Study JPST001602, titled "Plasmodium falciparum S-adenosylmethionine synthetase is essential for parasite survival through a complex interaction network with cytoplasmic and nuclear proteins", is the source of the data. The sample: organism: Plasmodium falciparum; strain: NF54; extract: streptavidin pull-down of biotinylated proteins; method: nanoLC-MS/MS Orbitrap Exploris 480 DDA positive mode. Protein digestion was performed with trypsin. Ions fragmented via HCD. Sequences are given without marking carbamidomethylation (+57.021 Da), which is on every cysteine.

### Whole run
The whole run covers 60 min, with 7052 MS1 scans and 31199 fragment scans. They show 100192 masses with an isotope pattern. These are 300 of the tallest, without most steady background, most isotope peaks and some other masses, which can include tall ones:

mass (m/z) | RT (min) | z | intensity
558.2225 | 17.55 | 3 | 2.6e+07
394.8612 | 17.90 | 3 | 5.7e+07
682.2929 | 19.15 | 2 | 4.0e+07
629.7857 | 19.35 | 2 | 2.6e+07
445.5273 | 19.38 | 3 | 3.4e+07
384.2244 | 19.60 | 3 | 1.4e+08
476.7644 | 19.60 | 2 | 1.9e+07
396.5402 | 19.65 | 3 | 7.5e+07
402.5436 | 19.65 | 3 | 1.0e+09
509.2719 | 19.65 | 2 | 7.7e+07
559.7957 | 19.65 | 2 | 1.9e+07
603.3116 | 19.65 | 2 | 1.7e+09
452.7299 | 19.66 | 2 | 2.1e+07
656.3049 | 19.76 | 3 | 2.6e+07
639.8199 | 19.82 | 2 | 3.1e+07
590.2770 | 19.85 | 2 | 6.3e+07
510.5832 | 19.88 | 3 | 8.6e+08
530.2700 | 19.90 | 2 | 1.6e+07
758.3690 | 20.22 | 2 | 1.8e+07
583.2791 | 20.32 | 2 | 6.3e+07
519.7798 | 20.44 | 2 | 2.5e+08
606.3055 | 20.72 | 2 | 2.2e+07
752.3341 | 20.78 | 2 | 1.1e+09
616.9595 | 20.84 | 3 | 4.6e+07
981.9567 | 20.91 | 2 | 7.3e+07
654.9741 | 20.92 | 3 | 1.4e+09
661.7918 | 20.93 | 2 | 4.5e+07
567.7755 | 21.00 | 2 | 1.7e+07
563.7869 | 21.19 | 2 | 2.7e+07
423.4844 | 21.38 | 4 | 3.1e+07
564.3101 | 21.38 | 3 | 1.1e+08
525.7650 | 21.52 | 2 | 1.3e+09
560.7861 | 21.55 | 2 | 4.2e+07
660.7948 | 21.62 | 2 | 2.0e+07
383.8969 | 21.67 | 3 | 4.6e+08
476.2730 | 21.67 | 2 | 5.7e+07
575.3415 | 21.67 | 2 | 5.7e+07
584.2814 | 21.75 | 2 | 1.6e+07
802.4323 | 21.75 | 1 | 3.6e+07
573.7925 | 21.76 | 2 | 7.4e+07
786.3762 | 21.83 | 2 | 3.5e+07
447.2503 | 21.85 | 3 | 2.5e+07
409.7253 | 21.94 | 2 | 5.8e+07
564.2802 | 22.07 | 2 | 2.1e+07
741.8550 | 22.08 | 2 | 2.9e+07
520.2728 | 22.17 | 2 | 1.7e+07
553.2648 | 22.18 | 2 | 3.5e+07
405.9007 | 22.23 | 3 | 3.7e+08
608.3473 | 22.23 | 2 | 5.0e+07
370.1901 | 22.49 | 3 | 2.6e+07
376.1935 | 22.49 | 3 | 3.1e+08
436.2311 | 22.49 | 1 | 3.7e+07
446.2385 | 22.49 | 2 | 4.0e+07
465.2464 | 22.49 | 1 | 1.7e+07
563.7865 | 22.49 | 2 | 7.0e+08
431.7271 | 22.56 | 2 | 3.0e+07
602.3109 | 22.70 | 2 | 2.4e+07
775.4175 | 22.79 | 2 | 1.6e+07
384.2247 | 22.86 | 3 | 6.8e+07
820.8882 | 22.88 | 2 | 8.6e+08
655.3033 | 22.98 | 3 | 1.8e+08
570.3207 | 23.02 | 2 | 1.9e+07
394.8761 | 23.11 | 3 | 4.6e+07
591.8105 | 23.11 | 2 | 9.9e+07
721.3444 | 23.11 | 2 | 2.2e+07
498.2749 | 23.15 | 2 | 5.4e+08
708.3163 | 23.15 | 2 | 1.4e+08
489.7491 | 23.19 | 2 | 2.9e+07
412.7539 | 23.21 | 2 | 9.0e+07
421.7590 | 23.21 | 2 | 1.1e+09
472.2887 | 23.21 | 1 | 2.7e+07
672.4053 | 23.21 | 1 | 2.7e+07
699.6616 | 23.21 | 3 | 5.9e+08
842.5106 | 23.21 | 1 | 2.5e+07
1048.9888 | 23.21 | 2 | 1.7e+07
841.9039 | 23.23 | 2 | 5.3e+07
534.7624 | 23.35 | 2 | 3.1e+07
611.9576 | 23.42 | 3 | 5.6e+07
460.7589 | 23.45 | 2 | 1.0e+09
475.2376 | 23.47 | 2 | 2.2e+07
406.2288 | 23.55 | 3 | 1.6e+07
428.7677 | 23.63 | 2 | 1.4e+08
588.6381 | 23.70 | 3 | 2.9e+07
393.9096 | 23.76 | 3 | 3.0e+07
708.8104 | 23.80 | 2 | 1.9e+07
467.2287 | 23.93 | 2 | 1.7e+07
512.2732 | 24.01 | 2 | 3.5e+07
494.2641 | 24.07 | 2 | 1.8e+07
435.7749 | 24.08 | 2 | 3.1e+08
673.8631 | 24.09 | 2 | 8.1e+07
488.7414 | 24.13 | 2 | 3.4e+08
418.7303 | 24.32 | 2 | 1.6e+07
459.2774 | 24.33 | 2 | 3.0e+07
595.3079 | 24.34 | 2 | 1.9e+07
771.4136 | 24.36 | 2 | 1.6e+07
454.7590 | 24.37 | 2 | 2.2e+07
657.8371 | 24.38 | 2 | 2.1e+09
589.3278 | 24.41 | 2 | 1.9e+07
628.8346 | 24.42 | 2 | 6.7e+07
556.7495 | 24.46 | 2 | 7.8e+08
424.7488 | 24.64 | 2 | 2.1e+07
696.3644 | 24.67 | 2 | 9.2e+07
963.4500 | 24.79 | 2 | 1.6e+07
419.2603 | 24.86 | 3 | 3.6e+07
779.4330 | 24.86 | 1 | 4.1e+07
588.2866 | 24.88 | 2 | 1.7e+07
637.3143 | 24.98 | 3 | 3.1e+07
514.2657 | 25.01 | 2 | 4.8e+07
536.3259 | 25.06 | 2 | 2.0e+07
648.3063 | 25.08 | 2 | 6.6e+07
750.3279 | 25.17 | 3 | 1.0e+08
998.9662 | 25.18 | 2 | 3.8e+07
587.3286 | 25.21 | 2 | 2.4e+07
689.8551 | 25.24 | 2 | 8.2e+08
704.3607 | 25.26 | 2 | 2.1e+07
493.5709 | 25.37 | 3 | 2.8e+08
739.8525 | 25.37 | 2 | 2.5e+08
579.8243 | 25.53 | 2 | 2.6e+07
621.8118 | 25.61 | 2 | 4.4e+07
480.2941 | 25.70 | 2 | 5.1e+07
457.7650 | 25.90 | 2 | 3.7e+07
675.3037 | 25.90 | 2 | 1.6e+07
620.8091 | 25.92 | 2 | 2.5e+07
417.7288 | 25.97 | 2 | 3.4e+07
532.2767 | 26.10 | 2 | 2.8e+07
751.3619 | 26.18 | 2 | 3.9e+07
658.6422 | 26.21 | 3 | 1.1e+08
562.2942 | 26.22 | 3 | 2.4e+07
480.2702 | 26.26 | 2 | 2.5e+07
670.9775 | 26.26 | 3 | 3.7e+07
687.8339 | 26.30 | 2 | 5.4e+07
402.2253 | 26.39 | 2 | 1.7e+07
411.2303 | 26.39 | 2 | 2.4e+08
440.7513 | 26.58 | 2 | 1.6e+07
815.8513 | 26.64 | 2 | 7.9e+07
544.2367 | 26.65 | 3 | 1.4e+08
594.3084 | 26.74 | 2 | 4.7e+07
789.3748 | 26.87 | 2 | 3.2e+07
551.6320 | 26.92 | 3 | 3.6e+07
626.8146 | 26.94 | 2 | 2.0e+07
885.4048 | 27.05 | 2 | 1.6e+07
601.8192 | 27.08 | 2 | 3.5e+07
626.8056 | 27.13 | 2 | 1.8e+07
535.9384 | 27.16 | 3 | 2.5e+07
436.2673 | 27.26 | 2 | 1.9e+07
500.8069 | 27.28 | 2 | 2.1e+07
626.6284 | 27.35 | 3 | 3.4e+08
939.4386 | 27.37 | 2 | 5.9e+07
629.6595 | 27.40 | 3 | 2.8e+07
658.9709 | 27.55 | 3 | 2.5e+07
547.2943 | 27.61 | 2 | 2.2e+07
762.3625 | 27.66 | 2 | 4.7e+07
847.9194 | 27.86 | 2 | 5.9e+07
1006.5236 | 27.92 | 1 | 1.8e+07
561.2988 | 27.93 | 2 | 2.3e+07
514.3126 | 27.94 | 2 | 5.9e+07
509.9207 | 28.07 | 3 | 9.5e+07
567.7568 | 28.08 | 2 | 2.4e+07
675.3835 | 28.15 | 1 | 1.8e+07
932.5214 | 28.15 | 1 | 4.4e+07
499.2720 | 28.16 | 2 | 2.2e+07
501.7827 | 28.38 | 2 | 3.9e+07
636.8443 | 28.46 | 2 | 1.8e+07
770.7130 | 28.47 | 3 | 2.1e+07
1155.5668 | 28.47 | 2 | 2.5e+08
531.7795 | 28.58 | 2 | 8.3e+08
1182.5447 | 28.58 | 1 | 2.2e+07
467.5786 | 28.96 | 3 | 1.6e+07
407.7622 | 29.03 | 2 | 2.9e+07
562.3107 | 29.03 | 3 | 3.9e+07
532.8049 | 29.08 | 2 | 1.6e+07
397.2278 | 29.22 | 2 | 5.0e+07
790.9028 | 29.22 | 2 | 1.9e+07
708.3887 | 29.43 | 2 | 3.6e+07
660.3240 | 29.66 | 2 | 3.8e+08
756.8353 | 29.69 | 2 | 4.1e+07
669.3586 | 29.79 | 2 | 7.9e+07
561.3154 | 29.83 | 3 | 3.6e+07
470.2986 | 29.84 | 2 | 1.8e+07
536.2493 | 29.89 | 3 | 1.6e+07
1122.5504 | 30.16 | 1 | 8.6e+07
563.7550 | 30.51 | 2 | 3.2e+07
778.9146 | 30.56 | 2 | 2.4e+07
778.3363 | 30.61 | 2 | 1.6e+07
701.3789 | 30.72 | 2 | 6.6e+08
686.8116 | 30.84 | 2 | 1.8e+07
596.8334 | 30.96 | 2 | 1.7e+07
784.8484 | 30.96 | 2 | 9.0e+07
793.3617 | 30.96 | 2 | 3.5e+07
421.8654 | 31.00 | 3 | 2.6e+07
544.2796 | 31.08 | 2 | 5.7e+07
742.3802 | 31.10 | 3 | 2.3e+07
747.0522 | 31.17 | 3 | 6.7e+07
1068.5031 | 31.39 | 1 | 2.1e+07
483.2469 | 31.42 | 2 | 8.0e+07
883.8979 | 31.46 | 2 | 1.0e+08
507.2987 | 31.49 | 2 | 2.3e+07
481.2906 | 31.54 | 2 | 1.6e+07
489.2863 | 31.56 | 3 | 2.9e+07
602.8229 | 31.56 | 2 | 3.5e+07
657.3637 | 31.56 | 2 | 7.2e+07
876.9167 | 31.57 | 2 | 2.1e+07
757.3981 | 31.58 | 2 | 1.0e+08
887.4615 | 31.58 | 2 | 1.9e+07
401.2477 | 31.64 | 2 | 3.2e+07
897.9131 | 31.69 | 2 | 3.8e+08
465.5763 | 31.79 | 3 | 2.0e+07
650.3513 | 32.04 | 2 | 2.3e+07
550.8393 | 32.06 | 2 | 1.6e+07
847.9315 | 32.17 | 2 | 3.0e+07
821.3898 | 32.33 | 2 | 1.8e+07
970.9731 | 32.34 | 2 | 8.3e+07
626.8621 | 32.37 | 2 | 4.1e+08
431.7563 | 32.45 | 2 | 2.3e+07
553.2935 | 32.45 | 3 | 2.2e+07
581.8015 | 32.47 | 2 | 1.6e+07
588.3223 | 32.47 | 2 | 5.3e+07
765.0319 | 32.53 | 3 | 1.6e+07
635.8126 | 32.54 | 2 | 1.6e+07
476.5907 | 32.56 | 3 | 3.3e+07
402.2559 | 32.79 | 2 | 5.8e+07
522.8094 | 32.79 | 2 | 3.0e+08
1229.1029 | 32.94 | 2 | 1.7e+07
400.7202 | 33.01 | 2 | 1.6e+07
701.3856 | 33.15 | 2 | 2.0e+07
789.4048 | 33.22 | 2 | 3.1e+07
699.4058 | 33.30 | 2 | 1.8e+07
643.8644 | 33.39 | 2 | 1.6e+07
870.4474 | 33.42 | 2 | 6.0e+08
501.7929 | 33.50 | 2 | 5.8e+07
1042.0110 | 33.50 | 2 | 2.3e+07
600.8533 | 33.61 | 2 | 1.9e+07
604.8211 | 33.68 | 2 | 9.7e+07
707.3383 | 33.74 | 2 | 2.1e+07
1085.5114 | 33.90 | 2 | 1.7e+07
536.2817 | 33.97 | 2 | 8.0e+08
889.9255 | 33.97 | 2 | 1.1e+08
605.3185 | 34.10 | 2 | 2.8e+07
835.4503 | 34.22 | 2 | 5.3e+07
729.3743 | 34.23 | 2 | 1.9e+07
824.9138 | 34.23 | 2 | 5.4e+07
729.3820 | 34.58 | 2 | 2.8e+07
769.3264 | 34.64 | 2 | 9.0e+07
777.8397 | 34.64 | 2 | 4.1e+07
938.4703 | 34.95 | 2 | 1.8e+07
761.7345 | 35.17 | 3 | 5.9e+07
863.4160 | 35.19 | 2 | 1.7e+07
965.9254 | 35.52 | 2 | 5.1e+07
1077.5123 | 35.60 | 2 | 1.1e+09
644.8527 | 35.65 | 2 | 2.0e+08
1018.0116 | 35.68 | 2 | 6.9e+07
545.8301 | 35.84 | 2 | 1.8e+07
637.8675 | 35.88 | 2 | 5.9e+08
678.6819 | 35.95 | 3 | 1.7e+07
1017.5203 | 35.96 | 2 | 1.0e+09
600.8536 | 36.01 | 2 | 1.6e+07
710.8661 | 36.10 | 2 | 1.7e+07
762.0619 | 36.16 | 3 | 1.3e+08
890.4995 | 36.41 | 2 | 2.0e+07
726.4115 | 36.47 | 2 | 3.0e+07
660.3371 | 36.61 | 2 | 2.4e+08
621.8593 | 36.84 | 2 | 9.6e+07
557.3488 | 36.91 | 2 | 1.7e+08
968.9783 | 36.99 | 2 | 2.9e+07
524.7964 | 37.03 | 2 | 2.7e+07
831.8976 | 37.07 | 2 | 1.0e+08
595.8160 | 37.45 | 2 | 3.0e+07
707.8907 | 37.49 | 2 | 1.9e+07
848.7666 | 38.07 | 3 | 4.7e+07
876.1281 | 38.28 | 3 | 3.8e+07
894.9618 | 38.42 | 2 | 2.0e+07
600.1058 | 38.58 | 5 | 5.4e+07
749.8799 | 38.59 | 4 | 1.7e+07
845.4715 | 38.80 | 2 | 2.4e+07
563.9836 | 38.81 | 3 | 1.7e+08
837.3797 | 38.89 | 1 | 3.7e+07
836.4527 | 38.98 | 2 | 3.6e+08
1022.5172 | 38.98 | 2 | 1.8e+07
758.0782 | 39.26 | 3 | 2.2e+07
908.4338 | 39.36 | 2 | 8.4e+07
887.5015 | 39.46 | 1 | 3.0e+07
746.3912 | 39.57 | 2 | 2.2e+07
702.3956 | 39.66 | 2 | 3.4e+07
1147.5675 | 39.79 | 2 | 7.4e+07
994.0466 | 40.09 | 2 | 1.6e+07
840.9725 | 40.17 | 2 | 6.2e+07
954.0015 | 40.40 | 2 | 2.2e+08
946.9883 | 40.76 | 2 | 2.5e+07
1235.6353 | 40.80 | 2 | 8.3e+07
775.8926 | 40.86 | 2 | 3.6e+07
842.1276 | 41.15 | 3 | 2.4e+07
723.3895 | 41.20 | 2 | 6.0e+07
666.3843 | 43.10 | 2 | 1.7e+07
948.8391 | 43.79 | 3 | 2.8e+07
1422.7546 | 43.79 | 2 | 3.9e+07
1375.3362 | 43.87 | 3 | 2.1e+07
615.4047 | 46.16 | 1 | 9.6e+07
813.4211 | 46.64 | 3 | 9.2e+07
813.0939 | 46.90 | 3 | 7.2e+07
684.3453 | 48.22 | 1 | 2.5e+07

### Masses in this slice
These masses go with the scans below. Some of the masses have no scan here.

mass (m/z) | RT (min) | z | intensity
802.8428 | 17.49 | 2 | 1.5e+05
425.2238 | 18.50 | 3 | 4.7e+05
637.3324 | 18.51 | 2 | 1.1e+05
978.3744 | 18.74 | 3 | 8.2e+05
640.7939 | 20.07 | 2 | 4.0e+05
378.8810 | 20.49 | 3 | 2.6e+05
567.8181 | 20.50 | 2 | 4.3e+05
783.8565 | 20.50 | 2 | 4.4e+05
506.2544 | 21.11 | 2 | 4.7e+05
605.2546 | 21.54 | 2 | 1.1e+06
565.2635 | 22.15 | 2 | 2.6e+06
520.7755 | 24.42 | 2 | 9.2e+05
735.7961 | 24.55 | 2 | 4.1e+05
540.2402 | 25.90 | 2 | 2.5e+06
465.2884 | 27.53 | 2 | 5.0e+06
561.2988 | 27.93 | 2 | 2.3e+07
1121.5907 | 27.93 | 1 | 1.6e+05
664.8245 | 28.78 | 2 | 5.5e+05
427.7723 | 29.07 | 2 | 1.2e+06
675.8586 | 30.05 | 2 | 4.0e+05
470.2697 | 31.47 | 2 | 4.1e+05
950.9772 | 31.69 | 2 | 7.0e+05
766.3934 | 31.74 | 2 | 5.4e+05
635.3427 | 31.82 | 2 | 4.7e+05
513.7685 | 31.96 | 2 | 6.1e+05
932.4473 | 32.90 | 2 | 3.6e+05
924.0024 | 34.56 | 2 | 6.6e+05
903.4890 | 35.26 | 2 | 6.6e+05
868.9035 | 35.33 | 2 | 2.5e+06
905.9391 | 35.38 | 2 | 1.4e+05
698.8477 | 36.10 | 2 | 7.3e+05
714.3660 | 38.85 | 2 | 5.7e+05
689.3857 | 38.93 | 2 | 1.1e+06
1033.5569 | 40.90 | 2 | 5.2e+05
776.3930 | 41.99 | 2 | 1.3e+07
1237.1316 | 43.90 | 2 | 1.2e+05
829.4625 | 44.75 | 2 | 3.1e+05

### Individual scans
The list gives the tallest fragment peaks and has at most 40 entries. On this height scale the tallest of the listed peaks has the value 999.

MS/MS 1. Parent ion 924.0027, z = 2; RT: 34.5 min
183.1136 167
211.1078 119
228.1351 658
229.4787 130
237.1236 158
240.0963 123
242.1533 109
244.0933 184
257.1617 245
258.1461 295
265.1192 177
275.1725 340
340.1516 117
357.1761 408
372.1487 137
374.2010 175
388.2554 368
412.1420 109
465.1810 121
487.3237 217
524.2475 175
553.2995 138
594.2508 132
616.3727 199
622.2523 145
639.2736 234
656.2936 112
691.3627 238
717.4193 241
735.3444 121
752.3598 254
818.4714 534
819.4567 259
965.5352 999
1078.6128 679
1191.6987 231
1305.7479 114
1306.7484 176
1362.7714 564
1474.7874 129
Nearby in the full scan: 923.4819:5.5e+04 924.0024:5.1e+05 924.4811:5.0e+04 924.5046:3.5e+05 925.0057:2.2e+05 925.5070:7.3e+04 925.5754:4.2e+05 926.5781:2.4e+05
Candidate peptides: {"LNEQGNLLFTTEVIQK": "99%"}
Assignments: b2-17 211.11, b2 228.14, internal IQ 242.15, internal NE 244.09, y2-18 257.16, y2-17 258.15, y2 275.17, b3-17 340.15, b3 357.18, y3 388.26, y4 487.32, b5-18 524.25, y5 616.37, b6-17 639.27, b6 656.29, y6 717.42, b7-17 752.36, y7 818.47, y8 965.54, y9 1078.61, y10 1191.70, y11 1305.75, y11 isotope 1306.75, y12 1362.77

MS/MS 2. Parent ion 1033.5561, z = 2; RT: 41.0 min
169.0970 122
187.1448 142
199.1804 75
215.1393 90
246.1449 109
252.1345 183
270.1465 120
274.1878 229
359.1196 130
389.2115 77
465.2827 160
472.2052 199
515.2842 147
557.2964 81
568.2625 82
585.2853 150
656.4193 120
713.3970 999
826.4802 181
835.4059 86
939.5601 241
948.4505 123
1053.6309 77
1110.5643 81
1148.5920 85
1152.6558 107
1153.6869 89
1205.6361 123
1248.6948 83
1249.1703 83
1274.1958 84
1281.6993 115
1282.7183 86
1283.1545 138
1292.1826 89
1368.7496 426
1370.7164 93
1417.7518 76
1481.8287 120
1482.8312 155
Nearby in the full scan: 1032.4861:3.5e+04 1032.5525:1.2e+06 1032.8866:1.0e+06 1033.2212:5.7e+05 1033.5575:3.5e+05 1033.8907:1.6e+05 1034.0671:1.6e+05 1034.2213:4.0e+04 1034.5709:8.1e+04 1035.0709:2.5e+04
Candidate peptides: {"INDELISENVLIPLNDVR": "90%"}
Assignments: y2 274.19, internal NDE 359.12, y3 389.21, b4 472.21, b5-17 568.26, b5 585.29, y6 713.40, y7 826.48, y8 939.56, y10 1152.66, y11 1281.70, y12 1368.75, y13 1481.83, y13 isotope 1482.83

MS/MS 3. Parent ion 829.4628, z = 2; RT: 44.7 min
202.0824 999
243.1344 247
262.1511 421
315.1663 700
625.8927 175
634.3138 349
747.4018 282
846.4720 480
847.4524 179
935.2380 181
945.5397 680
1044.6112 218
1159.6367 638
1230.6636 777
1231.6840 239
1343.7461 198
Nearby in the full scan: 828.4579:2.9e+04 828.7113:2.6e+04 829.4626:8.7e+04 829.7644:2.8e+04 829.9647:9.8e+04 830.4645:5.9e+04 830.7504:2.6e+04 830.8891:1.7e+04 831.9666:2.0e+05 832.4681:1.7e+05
Candidate peptides: {"SNILADVVVLGLSDSR": "99%"}
Assignments: b2 202.08, y2 262.15, b3 315.17, y6 634.31, y7 747.40, y8 846.47, y9 945.54, y10 1044.61, y11 1159.64, y12 1230.66, y13 1343.75

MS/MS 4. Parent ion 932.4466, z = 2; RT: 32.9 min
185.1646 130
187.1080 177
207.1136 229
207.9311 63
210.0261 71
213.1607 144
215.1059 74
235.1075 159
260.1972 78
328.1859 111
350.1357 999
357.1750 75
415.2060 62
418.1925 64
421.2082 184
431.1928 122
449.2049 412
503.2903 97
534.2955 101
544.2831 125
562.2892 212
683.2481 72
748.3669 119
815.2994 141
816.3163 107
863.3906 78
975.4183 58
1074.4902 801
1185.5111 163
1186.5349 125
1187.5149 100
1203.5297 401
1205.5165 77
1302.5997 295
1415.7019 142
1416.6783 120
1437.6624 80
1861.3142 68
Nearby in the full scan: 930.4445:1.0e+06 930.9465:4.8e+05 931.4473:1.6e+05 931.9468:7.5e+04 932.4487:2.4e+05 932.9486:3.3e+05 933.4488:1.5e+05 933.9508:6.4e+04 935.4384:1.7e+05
Candidate peptides: {"SFDVLVEPNDNMQDIK": "99%"}
Assignments: internal VL-28 185.16, a2 207.11, internal VL 213.16, b2 235.11, y2 260.20, internal DVL 328.19, b3 350.14, internal QDI 357.18, a4 421.21, b4-18 431.19, b4 449.20, y4 503.29, a5 534.30, b5-18 544.28, b5 562.29, y6 748.37, y7 863.39, y9 1074.49, y10-18 1185.51, y10 1203.53, y11 1302.60, y12 1415.70

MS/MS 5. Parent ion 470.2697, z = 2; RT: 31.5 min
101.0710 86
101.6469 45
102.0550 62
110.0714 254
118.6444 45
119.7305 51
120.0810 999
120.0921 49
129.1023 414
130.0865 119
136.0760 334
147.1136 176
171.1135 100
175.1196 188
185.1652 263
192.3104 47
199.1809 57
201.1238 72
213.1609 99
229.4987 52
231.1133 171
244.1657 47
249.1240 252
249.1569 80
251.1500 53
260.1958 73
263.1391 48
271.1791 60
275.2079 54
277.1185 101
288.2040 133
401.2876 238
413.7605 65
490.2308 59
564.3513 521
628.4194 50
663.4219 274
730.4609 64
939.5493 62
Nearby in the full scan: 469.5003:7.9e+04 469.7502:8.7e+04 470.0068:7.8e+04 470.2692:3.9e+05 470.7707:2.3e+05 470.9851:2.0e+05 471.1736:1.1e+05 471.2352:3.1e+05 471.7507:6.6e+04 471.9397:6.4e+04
Candidate peptides: {"EFVYIIR": "99%"}
Assignments: a1 102.06, imm(F) 120.08, imm(Y) 136.08, y1 175.12, a2 249.12, internal VY 263.14, y2-17 271.18, b2 277.12, y2 288.20, y3 401.29, y4 564.35, y5 663.42

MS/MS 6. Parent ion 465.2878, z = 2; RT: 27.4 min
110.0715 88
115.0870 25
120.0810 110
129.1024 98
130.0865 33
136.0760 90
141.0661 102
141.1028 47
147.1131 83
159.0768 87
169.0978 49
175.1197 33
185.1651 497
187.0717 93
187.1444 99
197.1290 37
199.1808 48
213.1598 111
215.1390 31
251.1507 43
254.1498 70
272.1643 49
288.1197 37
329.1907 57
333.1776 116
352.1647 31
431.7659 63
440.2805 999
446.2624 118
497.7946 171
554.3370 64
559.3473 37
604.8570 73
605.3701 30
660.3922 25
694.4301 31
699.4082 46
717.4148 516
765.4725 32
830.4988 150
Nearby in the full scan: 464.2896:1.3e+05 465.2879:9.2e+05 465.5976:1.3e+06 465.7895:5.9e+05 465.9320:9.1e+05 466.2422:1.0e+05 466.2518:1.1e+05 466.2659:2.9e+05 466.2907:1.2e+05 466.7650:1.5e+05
Candidate peptides: {"VLGTILGEK": "99%"}
Assignments: y1-18 129.10, y1-17 130.09, y1 147.11, a2 185.17, b2 213.16, y3 333.18, y4 446.26, y5 559.35, y6 660.39, y7-18 699.41, y7 717.41, y8 830.50

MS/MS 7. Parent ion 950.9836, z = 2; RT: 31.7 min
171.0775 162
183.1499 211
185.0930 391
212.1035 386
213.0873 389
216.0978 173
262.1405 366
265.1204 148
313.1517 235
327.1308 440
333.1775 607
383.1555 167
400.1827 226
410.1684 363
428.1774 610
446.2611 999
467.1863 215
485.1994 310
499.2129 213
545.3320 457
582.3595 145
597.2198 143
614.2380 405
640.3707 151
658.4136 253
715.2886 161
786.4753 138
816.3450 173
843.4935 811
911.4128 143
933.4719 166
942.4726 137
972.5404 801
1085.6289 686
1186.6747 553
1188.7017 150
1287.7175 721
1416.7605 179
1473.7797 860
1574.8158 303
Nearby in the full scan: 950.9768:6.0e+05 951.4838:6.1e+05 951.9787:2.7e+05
Candidate peptides: {"DPNTGETTLEGGALVLADK": "99%"}
Assignments: a2 185.09, internal PN 212.10, b2 213.09, internal NT 216.10, y2 262.14, internal PNT 313.15, b3 327.13, y3 333.18, a4 400.18, b4-18 410.17, b4 428.18, y4 446.26, b5-18 467.19, b5 485.20, internal PNTGE 499.21, y5 545.33, b6-17 597.22, b6 614.24, y6 658.41, b7 715.29, y8 786.48, b8 816.35, y9 843.49, b9-18 911.41, precursor-17^2+ 942.47, y10 972.54, y11 1085.63, y12 1186.67, y13 1287.72, y14 1416.76, y15 1473.78, y16 1574.82

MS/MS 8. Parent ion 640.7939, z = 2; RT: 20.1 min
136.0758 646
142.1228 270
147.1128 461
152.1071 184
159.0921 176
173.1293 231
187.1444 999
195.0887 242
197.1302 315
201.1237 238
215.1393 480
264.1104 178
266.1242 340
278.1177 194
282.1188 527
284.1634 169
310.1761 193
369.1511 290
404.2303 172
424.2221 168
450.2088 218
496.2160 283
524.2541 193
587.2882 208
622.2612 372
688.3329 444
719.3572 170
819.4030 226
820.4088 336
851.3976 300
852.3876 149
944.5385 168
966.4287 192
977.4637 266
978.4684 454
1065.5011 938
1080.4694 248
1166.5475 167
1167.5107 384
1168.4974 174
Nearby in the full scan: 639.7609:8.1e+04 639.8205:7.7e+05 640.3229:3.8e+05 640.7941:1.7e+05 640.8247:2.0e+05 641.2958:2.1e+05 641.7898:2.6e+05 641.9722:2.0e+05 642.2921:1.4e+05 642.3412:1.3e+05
Candidate peptides: {"LSNDYTYNYK": "99%"}
Assignments: imm(Y) 136.08, y1 147.11, a2 173.13, b2 201.12, y2 310.18, y3 424.22, y4 587.29, y5 688.33, y6 851.40, y7 966.43, y8 1080.47, y9 1167.51

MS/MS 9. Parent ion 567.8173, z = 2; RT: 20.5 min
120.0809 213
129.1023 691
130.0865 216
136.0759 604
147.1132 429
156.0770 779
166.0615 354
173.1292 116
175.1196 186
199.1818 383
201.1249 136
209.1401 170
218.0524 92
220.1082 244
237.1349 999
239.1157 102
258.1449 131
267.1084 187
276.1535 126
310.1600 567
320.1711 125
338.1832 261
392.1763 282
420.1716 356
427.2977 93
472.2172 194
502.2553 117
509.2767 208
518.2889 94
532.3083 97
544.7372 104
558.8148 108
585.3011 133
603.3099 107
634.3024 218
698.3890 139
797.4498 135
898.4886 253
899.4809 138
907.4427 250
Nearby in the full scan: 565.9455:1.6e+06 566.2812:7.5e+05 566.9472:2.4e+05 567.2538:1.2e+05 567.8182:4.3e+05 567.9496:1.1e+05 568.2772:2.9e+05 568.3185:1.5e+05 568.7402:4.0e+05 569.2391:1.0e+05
Candidate peptides: {"VHTVLISTQH": "99%"}
Assignments: y1 156.08, a2 209.14, b2 237.13, y2-17 267.11, b3-18 320.17, b3 338.18, y4 472.22, y9-18^2+ 509.28, y9^2+ 518.29, precursor-18^2+ 558.81, y5 585.30, y6 698.39, y7 797.45

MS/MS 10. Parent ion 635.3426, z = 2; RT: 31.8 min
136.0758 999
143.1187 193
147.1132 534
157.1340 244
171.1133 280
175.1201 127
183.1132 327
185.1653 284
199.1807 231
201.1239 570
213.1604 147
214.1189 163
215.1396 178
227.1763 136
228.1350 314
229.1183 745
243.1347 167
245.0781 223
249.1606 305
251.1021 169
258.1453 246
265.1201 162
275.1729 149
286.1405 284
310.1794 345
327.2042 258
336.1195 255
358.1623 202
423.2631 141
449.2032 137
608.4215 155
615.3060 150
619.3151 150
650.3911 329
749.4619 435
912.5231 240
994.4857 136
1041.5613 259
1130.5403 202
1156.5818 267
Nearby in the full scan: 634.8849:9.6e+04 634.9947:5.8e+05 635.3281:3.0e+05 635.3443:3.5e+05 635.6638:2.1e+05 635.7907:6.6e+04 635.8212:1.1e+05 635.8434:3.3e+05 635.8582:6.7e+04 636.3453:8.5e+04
Candidate peptides: {"LDEYVNLIYK": "99%"}
Assignments: imm(Y) 136.08, y1 147.11, internal LI-28 199.18, a2 201.12, internal VN 214.12, internal LI 227.18, internal NL 228.14, b2 229.12, internal DE 245.08, y2 310.18, internal VNL 327.20, b3 358.16, y3 423.26, y5 650.39, y6 749.46, y7 912.52, y8 1041.56, y9 1156.58

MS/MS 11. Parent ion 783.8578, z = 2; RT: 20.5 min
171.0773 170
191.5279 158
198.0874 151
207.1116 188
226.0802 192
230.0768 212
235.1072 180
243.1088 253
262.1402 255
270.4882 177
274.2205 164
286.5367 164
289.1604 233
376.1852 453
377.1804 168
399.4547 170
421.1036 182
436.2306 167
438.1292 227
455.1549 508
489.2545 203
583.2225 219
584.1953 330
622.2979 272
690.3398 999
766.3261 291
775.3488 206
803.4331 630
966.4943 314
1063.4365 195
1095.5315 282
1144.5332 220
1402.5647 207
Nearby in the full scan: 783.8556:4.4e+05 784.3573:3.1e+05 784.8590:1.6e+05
Candidate peptides: {"QNNDEYISNINDK": "99%"}
Assignments: b2-17 226.08, internal ND 230.08, b2 243.11, y2 262.14, y3 376.19, b4-17 455.15, b5-17 584.20, y6 690.34, precursor-17^2+ 775.35, y7 803.43, y8 966.49, y9 1095.53, b12-18 1402.56

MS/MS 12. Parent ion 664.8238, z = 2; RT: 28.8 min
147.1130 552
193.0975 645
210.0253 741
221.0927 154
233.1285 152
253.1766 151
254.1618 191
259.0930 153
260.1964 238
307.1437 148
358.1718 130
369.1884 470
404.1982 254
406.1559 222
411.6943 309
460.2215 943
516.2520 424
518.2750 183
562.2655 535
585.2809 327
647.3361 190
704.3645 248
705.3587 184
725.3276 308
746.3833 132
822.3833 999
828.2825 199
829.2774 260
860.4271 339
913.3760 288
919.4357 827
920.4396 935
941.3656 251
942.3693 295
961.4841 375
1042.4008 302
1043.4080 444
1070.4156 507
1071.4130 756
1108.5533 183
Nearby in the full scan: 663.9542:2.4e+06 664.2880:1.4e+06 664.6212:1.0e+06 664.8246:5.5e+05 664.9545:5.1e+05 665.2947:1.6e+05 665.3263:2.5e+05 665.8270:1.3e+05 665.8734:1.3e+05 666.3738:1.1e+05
Candidate peptides: {"GYFTNEVEELK": "99%"}
Assignments: y1 147.11, a2 193.10, b2 221.09, y2 260.20, y4 518.28, y6 746.38, y7 860.43, y8 961.48, y9 1108.55

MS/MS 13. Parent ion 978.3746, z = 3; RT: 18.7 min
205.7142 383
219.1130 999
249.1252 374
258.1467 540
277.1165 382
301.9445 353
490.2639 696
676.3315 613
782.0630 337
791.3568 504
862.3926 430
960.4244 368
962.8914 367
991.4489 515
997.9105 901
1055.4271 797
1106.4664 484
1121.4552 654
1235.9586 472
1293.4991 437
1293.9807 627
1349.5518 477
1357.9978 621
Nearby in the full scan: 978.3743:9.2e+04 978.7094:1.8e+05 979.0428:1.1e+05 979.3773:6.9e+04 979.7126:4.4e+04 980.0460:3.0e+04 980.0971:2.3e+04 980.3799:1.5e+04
Candidate peptides: {"AFEDDDMDADNTEDDKDEADDASQQK": "90%"}
Assignments: b2 219.11, y2-17 258.15, y4 490.26, y6 676.33, y7 791.36, y8 862.39, y9 991.45, y18^2+ 997.91, y19^2+ 1055.43, y10 1106.47, y22^2+ 1235.96, y23^2+ 1293.50, y24^2+ 1358.00

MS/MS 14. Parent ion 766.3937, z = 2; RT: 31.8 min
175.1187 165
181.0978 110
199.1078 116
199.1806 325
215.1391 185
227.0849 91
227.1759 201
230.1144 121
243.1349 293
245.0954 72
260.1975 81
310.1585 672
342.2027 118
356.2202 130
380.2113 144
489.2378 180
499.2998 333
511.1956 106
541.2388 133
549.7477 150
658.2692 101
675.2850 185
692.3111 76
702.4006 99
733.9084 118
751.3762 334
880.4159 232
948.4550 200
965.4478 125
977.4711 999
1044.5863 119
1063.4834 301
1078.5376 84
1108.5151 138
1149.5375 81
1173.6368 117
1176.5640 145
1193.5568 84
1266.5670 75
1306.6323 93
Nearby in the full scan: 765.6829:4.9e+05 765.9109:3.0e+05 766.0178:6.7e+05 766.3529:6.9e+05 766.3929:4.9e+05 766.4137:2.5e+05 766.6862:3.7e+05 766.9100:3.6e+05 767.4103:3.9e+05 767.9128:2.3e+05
Candidate peptides: {"ELLIDGNYDPINR": "99%"}
Assignments: y1 175.12, a2 215.14, b2 243.13, internal LID 342.20, b3 356.22, internal YDPI 489.24, y4 499.30, y8 948.46, y9 1063.48, y10 1176.56

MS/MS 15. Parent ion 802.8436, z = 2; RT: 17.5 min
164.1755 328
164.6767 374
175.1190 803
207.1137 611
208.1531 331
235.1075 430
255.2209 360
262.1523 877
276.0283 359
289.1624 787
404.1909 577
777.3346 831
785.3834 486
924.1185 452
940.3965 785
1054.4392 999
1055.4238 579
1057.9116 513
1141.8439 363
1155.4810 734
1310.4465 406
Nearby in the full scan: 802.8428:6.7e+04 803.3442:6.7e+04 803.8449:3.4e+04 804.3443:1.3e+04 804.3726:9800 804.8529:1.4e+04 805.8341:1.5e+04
Candidate peptides: {"AYNTTNYCNVDNR": "99%"}
Assignments: y1 175.12, a2 207.11, b2 235.11, y2 289.16, y3 404.19, y6 777.33, y7 940.40, y8 1054.44, y9 1155.48

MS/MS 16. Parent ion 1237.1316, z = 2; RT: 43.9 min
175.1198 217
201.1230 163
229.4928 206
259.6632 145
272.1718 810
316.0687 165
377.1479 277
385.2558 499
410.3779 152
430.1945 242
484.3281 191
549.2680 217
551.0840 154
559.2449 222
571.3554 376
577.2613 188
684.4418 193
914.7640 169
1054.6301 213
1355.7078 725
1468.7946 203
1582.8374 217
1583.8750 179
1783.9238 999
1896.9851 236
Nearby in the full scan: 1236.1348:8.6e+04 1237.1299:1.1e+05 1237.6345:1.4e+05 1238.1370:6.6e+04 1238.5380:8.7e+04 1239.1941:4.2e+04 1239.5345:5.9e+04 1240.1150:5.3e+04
Candidate peptides: {"SINDFISNNLGEDQEILSVIPR": "99%"}
Assignments: y1 175.12, b2 201.12, y2 272.17, internal NDF 377.15, y3 385.26, b4 430.19, y4 484.33, a5 549.27, b5-18 559.24, y5 571.36, b5 577.26, y6 684.44, y9 1054.63, y12 1355.71, y13 1468.79, y14 1582.84, y16 1783.92, y17 1896.99

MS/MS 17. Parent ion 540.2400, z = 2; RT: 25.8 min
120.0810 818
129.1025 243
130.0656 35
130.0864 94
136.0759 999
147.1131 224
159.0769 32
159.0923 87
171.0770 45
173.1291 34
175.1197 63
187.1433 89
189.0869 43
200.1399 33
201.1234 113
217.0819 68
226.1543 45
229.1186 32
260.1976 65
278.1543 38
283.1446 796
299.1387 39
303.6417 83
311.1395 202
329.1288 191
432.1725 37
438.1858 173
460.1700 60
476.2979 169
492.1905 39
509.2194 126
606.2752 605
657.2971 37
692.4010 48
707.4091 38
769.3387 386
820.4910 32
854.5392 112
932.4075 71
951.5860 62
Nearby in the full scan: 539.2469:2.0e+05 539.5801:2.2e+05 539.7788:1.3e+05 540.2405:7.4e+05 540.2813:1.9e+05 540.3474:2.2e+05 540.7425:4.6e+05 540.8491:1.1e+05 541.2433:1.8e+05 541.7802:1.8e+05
Candidate peptides: {"FYYPACMK": "99%"}
Assignments: imm(F) 120.08, y1-18 129.10, y1-17 130.09, imm(Y) 136.08, y1 147.11, y2 278.15, a2 283.14, y5^2+ 303.64, b2 311.14, internal PAC 329.13, y3 438.19, internal PACM 460.17, y4-17 492.19, y4 509.22, y5 606.28, y6 769.34, y7 932.41
Likely interfering peptide: KPPVDGIILK/2 at m/z 540.35, with b2 226.15, y2 260.20, b7 707.41, b8 820.49, y8 854.54, y9 951.59

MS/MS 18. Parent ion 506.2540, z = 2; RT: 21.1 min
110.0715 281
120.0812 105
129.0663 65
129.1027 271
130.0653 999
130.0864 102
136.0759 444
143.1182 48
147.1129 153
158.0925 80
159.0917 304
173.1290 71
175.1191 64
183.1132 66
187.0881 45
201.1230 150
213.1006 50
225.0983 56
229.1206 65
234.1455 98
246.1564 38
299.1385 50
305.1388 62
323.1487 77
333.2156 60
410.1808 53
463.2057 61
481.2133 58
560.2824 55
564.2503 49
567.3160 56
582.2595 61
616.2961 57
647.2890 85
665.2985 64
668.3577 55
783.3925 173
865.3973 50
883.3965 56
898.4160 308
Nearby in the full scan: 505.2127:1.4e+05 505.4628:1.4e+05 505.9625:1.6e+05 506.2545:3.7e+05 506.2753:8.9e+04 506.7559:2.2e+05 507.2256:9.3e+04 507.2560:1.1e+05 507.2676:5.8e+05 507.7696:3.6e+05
Candidate peptides: {"IDDTSFVSK": "99%"}
Assignments: imm(F) 120.08, y1-18 129.10, y1-17 130.09, y1 147.11, a2 201.12, b2 229.12, y2 234.15, y3 333.22, y5 567.32, y6 668.36, y7 783.39, b8 865.40, y8 898.42

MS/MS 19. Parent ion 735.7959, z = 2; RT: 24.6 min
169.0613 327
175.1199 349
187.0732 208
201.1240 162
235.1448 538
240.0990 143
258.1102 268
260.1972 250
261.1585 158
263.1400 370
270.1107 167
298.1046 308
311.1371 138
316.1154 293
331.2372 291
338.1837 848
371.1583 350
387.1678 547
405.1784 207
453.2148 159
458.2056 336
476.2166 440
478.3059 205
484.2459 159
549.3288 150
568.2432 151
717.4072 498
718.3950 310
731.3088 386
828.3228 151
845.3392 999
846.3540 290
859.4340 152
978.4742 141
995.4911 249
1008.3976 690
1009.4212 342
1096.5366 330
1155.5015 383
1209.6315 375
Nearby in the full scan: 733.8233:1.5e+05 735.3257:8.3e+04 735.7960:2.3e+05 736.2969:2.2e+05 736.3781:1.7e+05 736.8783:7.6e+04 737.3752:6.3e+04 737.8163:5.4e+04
Candidate peptides: {"EGEFYNYDDYR": "99%"}
Assignments: b2-18 169.06, y1 175.12, b2 187.07, b3-18 298.10, b3 316.12, y2 338.18, y3 453.21, y4 568.24, y5 731.31, y6-17 828.32, y6 845.34, y7 1008.40, y8 1155.50

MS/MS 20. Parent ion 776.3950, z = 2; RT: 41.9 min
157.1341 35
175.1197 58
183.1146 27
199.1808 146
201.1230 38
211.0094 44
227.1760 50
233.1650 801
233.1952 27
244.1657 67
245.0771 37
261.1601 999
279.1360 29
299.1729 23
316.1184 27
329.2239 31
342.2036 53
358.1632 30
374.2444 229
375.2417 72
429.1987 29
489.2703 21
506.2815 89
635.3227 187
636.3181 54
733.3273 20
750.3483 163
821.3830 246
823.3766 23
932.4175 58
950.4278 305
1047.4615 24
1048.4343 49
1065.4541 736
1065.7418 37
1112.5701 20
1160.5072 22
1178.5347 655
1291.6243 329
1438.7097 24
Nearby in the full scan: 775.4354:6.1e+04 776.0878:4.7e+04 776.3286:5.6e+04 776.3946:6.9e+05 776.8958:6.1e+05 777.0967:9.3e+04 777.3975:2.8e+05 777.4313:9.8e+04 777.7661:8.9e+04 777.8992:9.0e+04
Candidate peptides: {"LFILDEADEMLSR": "99%"}
Assignments: y1 175.12, internal LS-18 183.11, internal IL-28 199.18, internal LS 201.12, internal IL 227.18, a2 233.17, internal DE 245.08, b2 261.16, internal ILD 342.20, internal LDE 358.16, b3 374.24, y3 375.24, internal LDEA 429.20, internal FILD 489.27, y4 506.28, y5 635.32, y6-17 733.33, y6 750.35, y7 821.38, y8-18 932.42, y8 950.43, y9-17 1048.43, y9 1065.45, y10 1178.53, y11 1291.62, y12 1438.71

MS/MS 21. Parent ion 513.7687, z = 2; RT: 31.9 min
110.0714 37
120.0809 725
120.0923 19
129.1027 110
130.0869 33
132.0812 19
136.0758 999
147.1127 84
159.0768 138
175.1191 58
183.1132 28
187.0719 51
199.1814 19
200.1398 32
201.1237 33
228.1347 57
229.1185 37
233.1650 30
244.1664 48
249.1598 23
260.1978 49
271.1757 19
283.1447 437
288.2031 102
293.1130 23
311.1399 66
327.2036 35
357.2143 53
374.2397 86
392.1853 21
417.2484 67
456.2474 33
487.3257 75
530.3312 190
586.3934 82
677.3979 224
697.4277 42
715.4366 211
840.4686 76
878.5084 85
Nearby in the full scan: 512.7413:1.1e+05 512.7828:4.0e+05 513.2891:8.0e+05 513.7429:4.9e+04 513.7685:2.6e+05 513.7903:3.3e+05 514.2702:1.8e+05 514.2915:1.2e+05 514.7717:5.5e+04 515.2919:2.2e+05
Candidate peptides: {"DAYFIEIR": "99%"}
Assignments: imm(F) 120.08, imm(Y) 136.08, a2 159.08, y1 175.12, b2 187.07, y2-17 271.18, internal YF-28 283.14, y2 288.20, internal YF 311.14, y3 417.25, y7^2+ 456.25, y4 530.33, y5 677.40, y6 840.47

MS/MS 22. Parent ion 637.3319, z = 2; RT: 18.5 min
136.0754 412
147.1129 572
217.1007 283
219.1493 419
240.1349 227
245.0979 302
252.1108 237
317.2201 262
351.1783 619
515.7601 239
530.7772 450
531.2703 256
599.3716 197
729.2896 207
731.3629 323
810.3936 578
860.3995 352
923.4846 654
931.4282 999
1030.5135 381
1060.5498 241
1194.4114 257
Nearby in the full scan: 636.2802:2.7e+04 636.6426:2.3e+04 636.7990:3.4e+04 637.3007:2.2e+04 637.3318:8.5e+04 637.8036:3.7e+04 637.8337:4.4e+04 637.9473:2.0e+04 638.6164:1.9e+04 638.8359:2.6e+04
Candidate peptides: {"VNHINESYGIK": "99%"}
Assignments: imm(Y) 136.08, y1 147.11, internal NH 252.11, y3 317.22, b3 351.18, y9^2+ 530.78, y7 810.39, y8 923.48, y9 1060.55

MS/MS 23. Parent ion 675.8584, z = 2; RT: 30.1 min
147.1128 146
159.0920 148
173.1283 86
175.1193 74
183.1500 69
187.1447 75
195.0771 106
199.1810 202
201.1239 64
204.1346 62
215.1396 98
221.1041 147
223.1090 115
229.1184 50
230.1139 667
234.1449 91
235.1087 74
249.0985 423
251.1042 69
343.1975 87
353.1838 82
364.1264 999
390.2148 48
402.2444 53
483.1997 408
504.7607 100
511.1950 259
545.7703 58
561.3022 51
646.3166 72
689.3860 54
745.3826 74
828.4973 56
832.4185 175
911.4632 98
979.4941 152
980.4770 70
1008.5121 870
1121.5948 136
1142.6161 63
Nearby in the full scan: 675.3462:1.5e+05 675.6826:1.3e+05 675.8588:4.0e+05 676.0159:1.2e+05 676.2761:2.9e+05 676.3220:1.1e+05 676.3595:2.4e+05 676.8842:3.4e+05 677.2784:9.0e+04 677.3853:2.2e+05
Candidate peptides: {"TQLPSFTSLSNR": "90%"}
Assignments: y1 175.12, b2 230.11, b3 343.20, y9^2+ 504.76, y10^2+ 561.30, y8 911.46, y9 1008.51, y10 1121.59
Likely interfering peptide: ELQFSVEDINR/2 at m/z 675.34, with y3 402.24, y5 646.32, y6 745.38, y7 832.42

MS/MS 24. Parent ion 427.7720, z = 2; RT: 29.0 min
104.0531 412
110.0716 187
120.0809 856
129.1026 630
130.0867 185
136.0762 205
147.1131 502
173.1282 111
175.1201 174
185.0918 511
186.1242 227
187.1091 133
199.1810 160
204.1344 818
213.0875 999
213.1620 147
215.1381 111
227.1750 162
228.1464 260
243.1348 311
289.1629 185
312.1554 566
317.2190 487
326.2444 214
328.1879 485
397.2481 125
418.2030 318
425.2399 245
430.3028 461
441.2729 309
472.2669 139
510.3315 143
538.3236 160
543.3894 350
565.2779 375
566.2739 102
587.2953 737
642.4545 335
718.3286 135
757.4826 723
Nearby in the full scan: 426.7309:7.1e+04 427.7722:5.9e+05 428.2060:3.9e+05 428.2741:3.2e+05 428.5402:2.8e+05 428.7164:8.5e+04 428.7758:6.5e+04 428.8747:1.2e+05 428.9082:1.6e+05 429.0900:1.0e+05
Candidate peptides: {"PDVILLGK": "99%"}
Assignments: y1-18 129.10, y1-17 130.09, y1 147.11, a2 185.09, y2-18 186.12, y2-17 187.11, internal IL-28 199.18, y2 204.13, b2 213.09, internal VI 213.16, internal IL 227.18, b3 312.16, y3 317.22, internal VIL 326.24, internal DVI 328.19, a4 397.25, b4 425.24, y4 430.30, internal DVIL 441.27, a5 510.33, b5 538.32, y5 543.39, y6 642.45, y7 757.48

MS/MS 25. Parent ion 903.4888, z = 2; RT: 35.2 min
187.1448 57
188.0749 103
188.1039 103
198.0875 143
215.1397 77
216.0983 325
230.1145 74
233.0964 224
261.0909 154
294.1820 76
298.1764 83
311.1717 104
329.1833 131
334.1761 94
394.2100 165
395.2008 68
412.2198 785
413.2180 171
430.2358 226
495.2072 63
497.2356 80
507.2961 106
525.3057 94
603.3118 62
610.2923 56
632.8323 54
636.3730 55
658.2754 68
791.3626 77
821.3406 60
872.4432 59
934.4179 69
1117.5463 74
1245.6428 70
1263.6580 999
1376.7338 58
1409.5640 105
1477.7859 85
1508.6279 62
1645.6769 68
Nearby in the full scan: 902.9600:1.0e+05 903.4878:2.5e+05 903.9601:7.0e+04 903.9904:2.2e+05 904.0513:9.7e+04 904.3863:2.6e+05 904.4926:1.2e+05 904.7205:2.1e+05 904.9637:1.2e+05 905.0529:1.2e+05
Candidate peptides: {"NTLTIPSIDNTYINVK": "90%"}
Assignments: internal TL-28 187.14, a2 188.10, b2-18 198.09, internal TL 215.14, b2 216.10, internal IPS 298.18, b3-18 311.17, b3 329.18, b4-18 412.22, b4 430.24, b5-18 525.31, y5 636.37, y11-18 1245.64, y11 1263.66, y12 1376.73, y13 1477.79
Likely interfering peptide: MEEDTNVFVHVDNDMLYYCGMK/3 at m/z 904.05, with b2 261.09, y4 495.21, y7 934.42, y11 1409.56, y12 1508.63, b14 1645.68

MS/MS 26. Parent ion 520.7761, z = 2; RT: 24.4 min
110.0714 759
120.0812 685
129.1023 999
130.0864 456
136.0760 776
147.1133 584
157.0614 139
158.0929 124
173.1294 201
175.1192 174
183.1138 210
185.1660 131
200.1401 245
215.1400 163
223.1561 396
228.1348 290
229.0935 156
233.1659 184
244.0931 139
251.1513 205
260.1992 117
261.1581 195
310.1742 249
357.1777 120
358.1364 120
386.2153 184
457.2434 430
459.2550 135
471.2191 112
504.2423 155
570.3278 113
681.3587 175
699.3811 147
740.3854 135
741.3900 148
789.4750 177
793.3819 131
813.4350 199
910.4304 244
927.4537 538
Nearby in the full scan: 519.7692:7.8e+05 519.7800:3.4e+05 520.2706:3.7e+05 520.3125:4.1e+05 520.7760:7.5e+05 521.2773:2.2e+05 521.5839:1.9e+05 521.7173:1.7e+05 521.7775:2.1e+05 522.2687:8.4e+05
Candidate peptides: {"INNEIFYK": "99%"}
Assignments: imm(F) 120.08, y1-18 129.10, y1-17 130.09, imm(Y) 136.08, y1 147.11, a2 200.14, b2 228.13, internal NN 229.09, internal IF-28 233.17, internal NE 244.09, internal IF 261.16, y2 310.17, internal NEI 357.18, internal NNE 358.14, y3 457.24, b4 471.22, internal NEIF 504.24, y4 570.33, y5-18 681.36, y5 699.38, y7-17 910.43, y7 927.45

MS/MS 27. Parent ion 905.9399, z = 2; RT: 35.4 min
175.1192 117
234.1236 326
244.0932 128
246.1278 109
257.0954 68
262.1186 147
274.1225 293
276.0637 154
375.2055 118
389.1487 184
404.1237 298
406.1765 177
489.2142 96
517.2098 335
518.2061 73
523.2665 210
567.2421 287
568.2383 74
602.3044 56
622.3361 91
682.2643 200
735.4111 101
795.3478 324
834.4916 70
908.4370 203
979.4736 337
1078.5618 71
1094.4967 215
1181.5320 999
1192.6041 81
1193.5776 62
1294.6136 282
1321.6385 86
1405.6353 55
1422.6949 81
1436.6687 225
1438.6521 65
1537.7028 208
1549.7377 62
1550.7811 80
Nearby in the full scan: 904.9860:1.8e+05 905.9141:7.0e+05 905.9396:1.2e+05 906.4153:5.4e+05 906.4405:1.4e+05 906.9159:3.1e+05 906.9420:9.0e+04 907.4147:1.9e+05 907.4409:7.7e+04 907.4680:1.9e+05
Candidate peptides: {"NFIDENDEVLVSGFGR": "99%"}
Assignments: y1 175.12, a2 234.12, b2 262.12, b3 375.21, y5 523.27, y6 622.34, y7 735.41, y8 834.49, y10 1078.56, y11 1192.60, y12 1321.64, y13 1436.67, y14 1549.74

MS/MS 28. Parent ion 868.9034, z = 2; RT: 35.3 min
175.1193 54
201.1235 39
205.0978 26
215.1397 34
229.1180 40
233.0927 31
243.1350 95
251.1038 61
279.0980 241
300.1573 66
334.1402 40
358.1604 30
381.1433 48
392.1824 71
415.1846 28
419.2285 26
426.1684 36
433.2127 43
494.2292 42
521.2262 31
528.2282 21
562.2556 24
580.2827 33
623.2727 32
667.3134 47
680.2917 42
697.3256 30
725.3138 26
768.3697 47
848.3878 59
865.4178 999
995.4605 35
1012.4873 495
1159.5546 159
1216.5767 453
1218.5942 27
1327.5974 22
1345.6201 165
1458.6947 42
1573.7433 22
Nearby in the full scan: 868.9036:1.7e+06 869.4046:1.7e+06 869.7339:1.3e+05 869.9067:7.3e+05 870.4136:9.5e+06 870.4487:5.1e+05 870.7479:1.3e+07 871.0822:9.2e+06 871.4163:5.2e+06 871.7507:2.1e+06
Candidate peptides: {"YDLEGFFPTSNQYR": "99%"}
Assignments: y1 175.12, internal DL-28 201.12, internal GF 205.10, internal LE-28 215.14, internal DL 229.12, internal LE 243.14, a2 251.10, b2 279.10, internal LEG 300.16, internal EGF 334.14, internal DLE 358.16, b3 392.18, internal DLEG 415.18, y7^2+ 433.21, b4 521.23, y4 580.28, y5 667.31, a6 697.33, b6 725.31, y6 768.37, y7-17 848.39, y7 865.42, y8-17 995.46, y8 1012.49, y9 1159.55, y10 1216.58, y11-18 1327.60, y11 1345.62, y12 1458.69, y13 1573.74

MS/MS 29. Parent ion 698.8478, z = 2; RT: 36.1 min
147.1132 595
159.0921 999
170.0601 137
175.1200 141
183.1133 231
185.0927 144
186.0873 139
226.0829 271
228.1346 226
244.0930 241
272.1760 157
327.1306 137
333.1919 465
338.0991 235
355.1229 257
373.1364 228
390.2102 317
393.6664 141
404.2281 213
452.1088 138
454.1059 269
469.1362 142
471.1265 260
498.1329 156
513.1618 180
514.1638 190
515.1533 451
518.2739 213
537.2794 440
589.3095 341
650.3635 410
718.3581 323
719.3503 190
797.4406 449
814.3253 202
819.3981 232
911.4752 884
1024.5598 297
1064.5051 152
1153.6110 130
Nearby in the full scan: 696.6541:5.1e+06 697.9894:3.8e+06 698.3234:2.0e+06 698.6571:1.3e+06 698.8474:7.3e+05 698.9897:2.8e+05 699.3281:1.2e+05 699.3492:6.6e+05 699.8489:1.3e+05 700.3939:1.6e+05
Candidate peptides: {"ENELNFLFSQR": "99%"}
Assignments: y1 175.12, b2-18 226.08, b2 244.09, b3-18 355.12, b3 373.14, y3 390.21, y4 537.28, y5 650.36, y7 911.48, y8 1024.56, y9 1153.61

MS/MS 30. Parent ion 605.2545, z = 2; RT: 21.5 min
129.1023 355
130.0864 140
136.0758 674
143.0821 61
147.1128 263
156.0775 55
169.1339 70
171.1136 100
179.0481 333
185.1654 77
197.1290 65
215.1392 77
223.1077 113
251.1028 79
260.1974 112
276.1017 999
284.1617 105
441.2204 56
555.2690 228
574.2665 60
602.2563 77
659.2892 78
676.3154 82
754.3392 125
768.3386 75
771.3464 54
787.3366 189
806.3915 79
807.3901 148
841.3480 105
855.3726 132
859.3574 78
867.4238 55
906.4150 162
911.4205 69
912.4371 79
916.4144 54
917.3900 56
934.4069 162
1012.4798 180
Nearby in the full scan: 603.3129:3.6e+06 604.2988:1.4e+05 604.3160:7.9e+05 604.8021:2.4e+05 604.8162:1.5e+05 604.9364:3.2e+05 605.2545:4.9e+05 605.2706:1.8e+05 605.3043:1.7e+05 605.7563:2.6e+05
Candidate peptides: {"YDSVHGQFPC": "98%"}
Assignments: imm(Y) 136.08, y1 179.05, a2 251.10, y2 276.10, a5 574.27, b5 602.26, b7 787.34, a8 906.42, b8 934.41

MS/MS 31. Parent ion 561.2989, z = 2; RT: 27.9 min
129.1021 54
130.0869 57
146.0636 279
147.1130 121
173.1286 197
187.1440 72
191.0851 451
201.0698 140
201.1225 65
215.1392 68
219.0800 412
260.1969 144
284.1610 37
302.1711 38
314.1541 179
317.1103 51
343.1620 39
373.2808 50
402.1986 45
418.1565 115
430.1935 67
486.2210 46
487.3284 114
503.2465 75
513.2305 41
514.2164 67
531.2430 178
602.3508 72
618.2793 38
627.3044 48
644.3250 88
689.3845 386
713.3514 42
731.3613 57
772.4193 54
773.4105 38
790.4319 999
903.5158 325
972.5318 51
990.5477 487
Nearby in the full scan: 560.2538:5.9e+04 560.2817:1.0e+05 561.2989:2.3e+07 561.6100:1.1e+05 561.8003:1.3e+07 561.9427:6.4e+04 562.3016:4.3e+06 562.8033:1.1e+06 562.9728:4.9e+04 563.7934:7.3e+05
Candidate peptides: {"MSITSDNILK": "99%"}
Assignments: y1-18 129.10, y1-17 130.09, y1 147.11, internal SI-28 173.13, internal IT-28 187.14, a2 191.09, b2-18 201.07, internal SI 201.12, internal IT 215.14, b2 219.08, y2 260.20, internal SIT-18 284.16, internal SIT 302.17, b3-18 314.15, internal SDN 317.11, internal DNI 343.16, y3 373.28, internal TSDN 418.16, internal SDNI 430.19, y4 487.33, y5 602.35, y6 689.38, y7-18 772.42, y7-17 773.41, y7 790.43, y8 903.52, y9-18 972.53, y9 990.55

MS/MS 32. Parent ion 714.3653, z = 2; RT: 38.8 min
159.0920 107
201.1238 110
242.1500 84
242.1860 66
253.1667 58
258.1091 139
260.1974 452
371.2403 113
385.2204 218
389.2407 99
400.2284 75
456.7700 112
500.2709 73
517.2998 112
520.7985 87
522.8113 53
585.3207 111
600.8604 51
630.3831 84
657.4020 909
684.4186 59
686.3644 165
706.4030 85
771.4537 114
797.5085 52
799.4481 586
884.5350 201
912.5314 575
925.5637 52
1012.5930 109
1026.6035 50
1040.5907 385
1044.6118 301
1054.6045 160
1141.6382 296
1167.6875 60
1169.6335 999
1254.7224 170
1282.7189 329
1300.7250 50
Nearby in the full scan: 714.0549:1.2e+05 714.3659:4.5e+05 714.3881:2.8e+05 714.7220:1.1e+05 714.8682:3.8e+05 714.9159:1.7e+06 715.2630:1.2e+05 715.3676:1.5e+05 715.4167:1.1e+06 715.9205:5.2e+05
Candidate peptides: {"ASWYDLSKPTLF": "60%"}
Assignments: imm(W) 159.09

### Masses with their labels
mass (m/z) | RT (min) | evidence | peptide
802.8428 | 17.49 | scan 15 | AYNTTNYCNVDNR
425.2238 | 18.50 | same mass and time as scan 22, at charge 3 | VNHINESYGIK
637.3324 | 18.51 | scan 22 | VNHINESYGIK
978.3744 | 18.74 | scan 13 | AFEDDDMDADNTEDDKDEADDASQQK
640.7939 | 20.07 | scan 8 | LSNDYTYNYK
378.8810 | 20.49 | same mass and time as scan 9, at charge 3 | VHTVLISTQH
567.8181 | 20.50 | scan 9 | VHTVLISTQH
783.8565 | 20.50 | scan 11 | QNNDEYISNINDK
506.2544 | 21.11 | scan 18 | IDDTSFVSK
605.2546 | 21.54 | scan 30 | YDSVHGQFPC
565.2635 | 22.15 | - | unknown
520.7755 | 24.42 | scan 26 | INNEIFYK
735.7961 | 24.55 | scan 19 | EGEFYNYDDYR
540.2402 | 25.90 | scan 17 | FYYPACMK
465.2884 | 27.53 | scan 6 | VLGTILGEK
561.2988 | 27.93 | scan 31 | MSITSDNILK
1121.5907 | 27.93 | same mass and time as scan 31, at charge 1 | MSITSDNILK
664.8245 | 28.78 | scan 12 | GYFTNEVEELK
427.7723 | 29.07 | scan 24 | PDVILLGK
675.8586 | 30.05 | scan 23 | TQLPSFTSLSNR
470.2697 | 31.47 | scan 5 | EFVYIIR
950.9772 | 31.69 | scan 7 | DPNTGETTLEGGALVLADK
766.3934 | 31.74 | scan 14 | ELLIDGNYDPINR
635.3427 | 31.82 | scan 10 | LDEYVNLIYK
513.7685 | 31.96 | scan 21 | DAYFIEIR
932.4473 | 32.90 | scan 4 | SFDVLVEPNDNMQDIK
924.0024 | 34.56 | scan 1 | LNEQGNLLFTTEVIQK
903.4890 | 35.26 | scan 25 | NTLTIPSIDNTYINVK
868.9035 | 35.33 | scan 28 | YDLEGFFPTSNQYR
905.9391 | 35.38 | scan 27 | NFIDENDEVLVSGFGR
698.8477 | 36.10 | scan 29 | ENELNFLFSQR
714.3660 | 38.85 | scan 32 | ASWYDLSKPTLF (uncertain)
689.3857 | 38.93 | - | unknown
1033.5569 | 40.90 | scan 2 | INDELISENVLIPLNDVR
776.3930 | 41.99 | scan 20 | LFILDEADEMLSR
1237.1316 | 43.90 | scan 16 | SINDFISNNLGEDQEILSVIPR
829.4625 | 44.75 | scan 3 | SNILADVVVLGLSDSR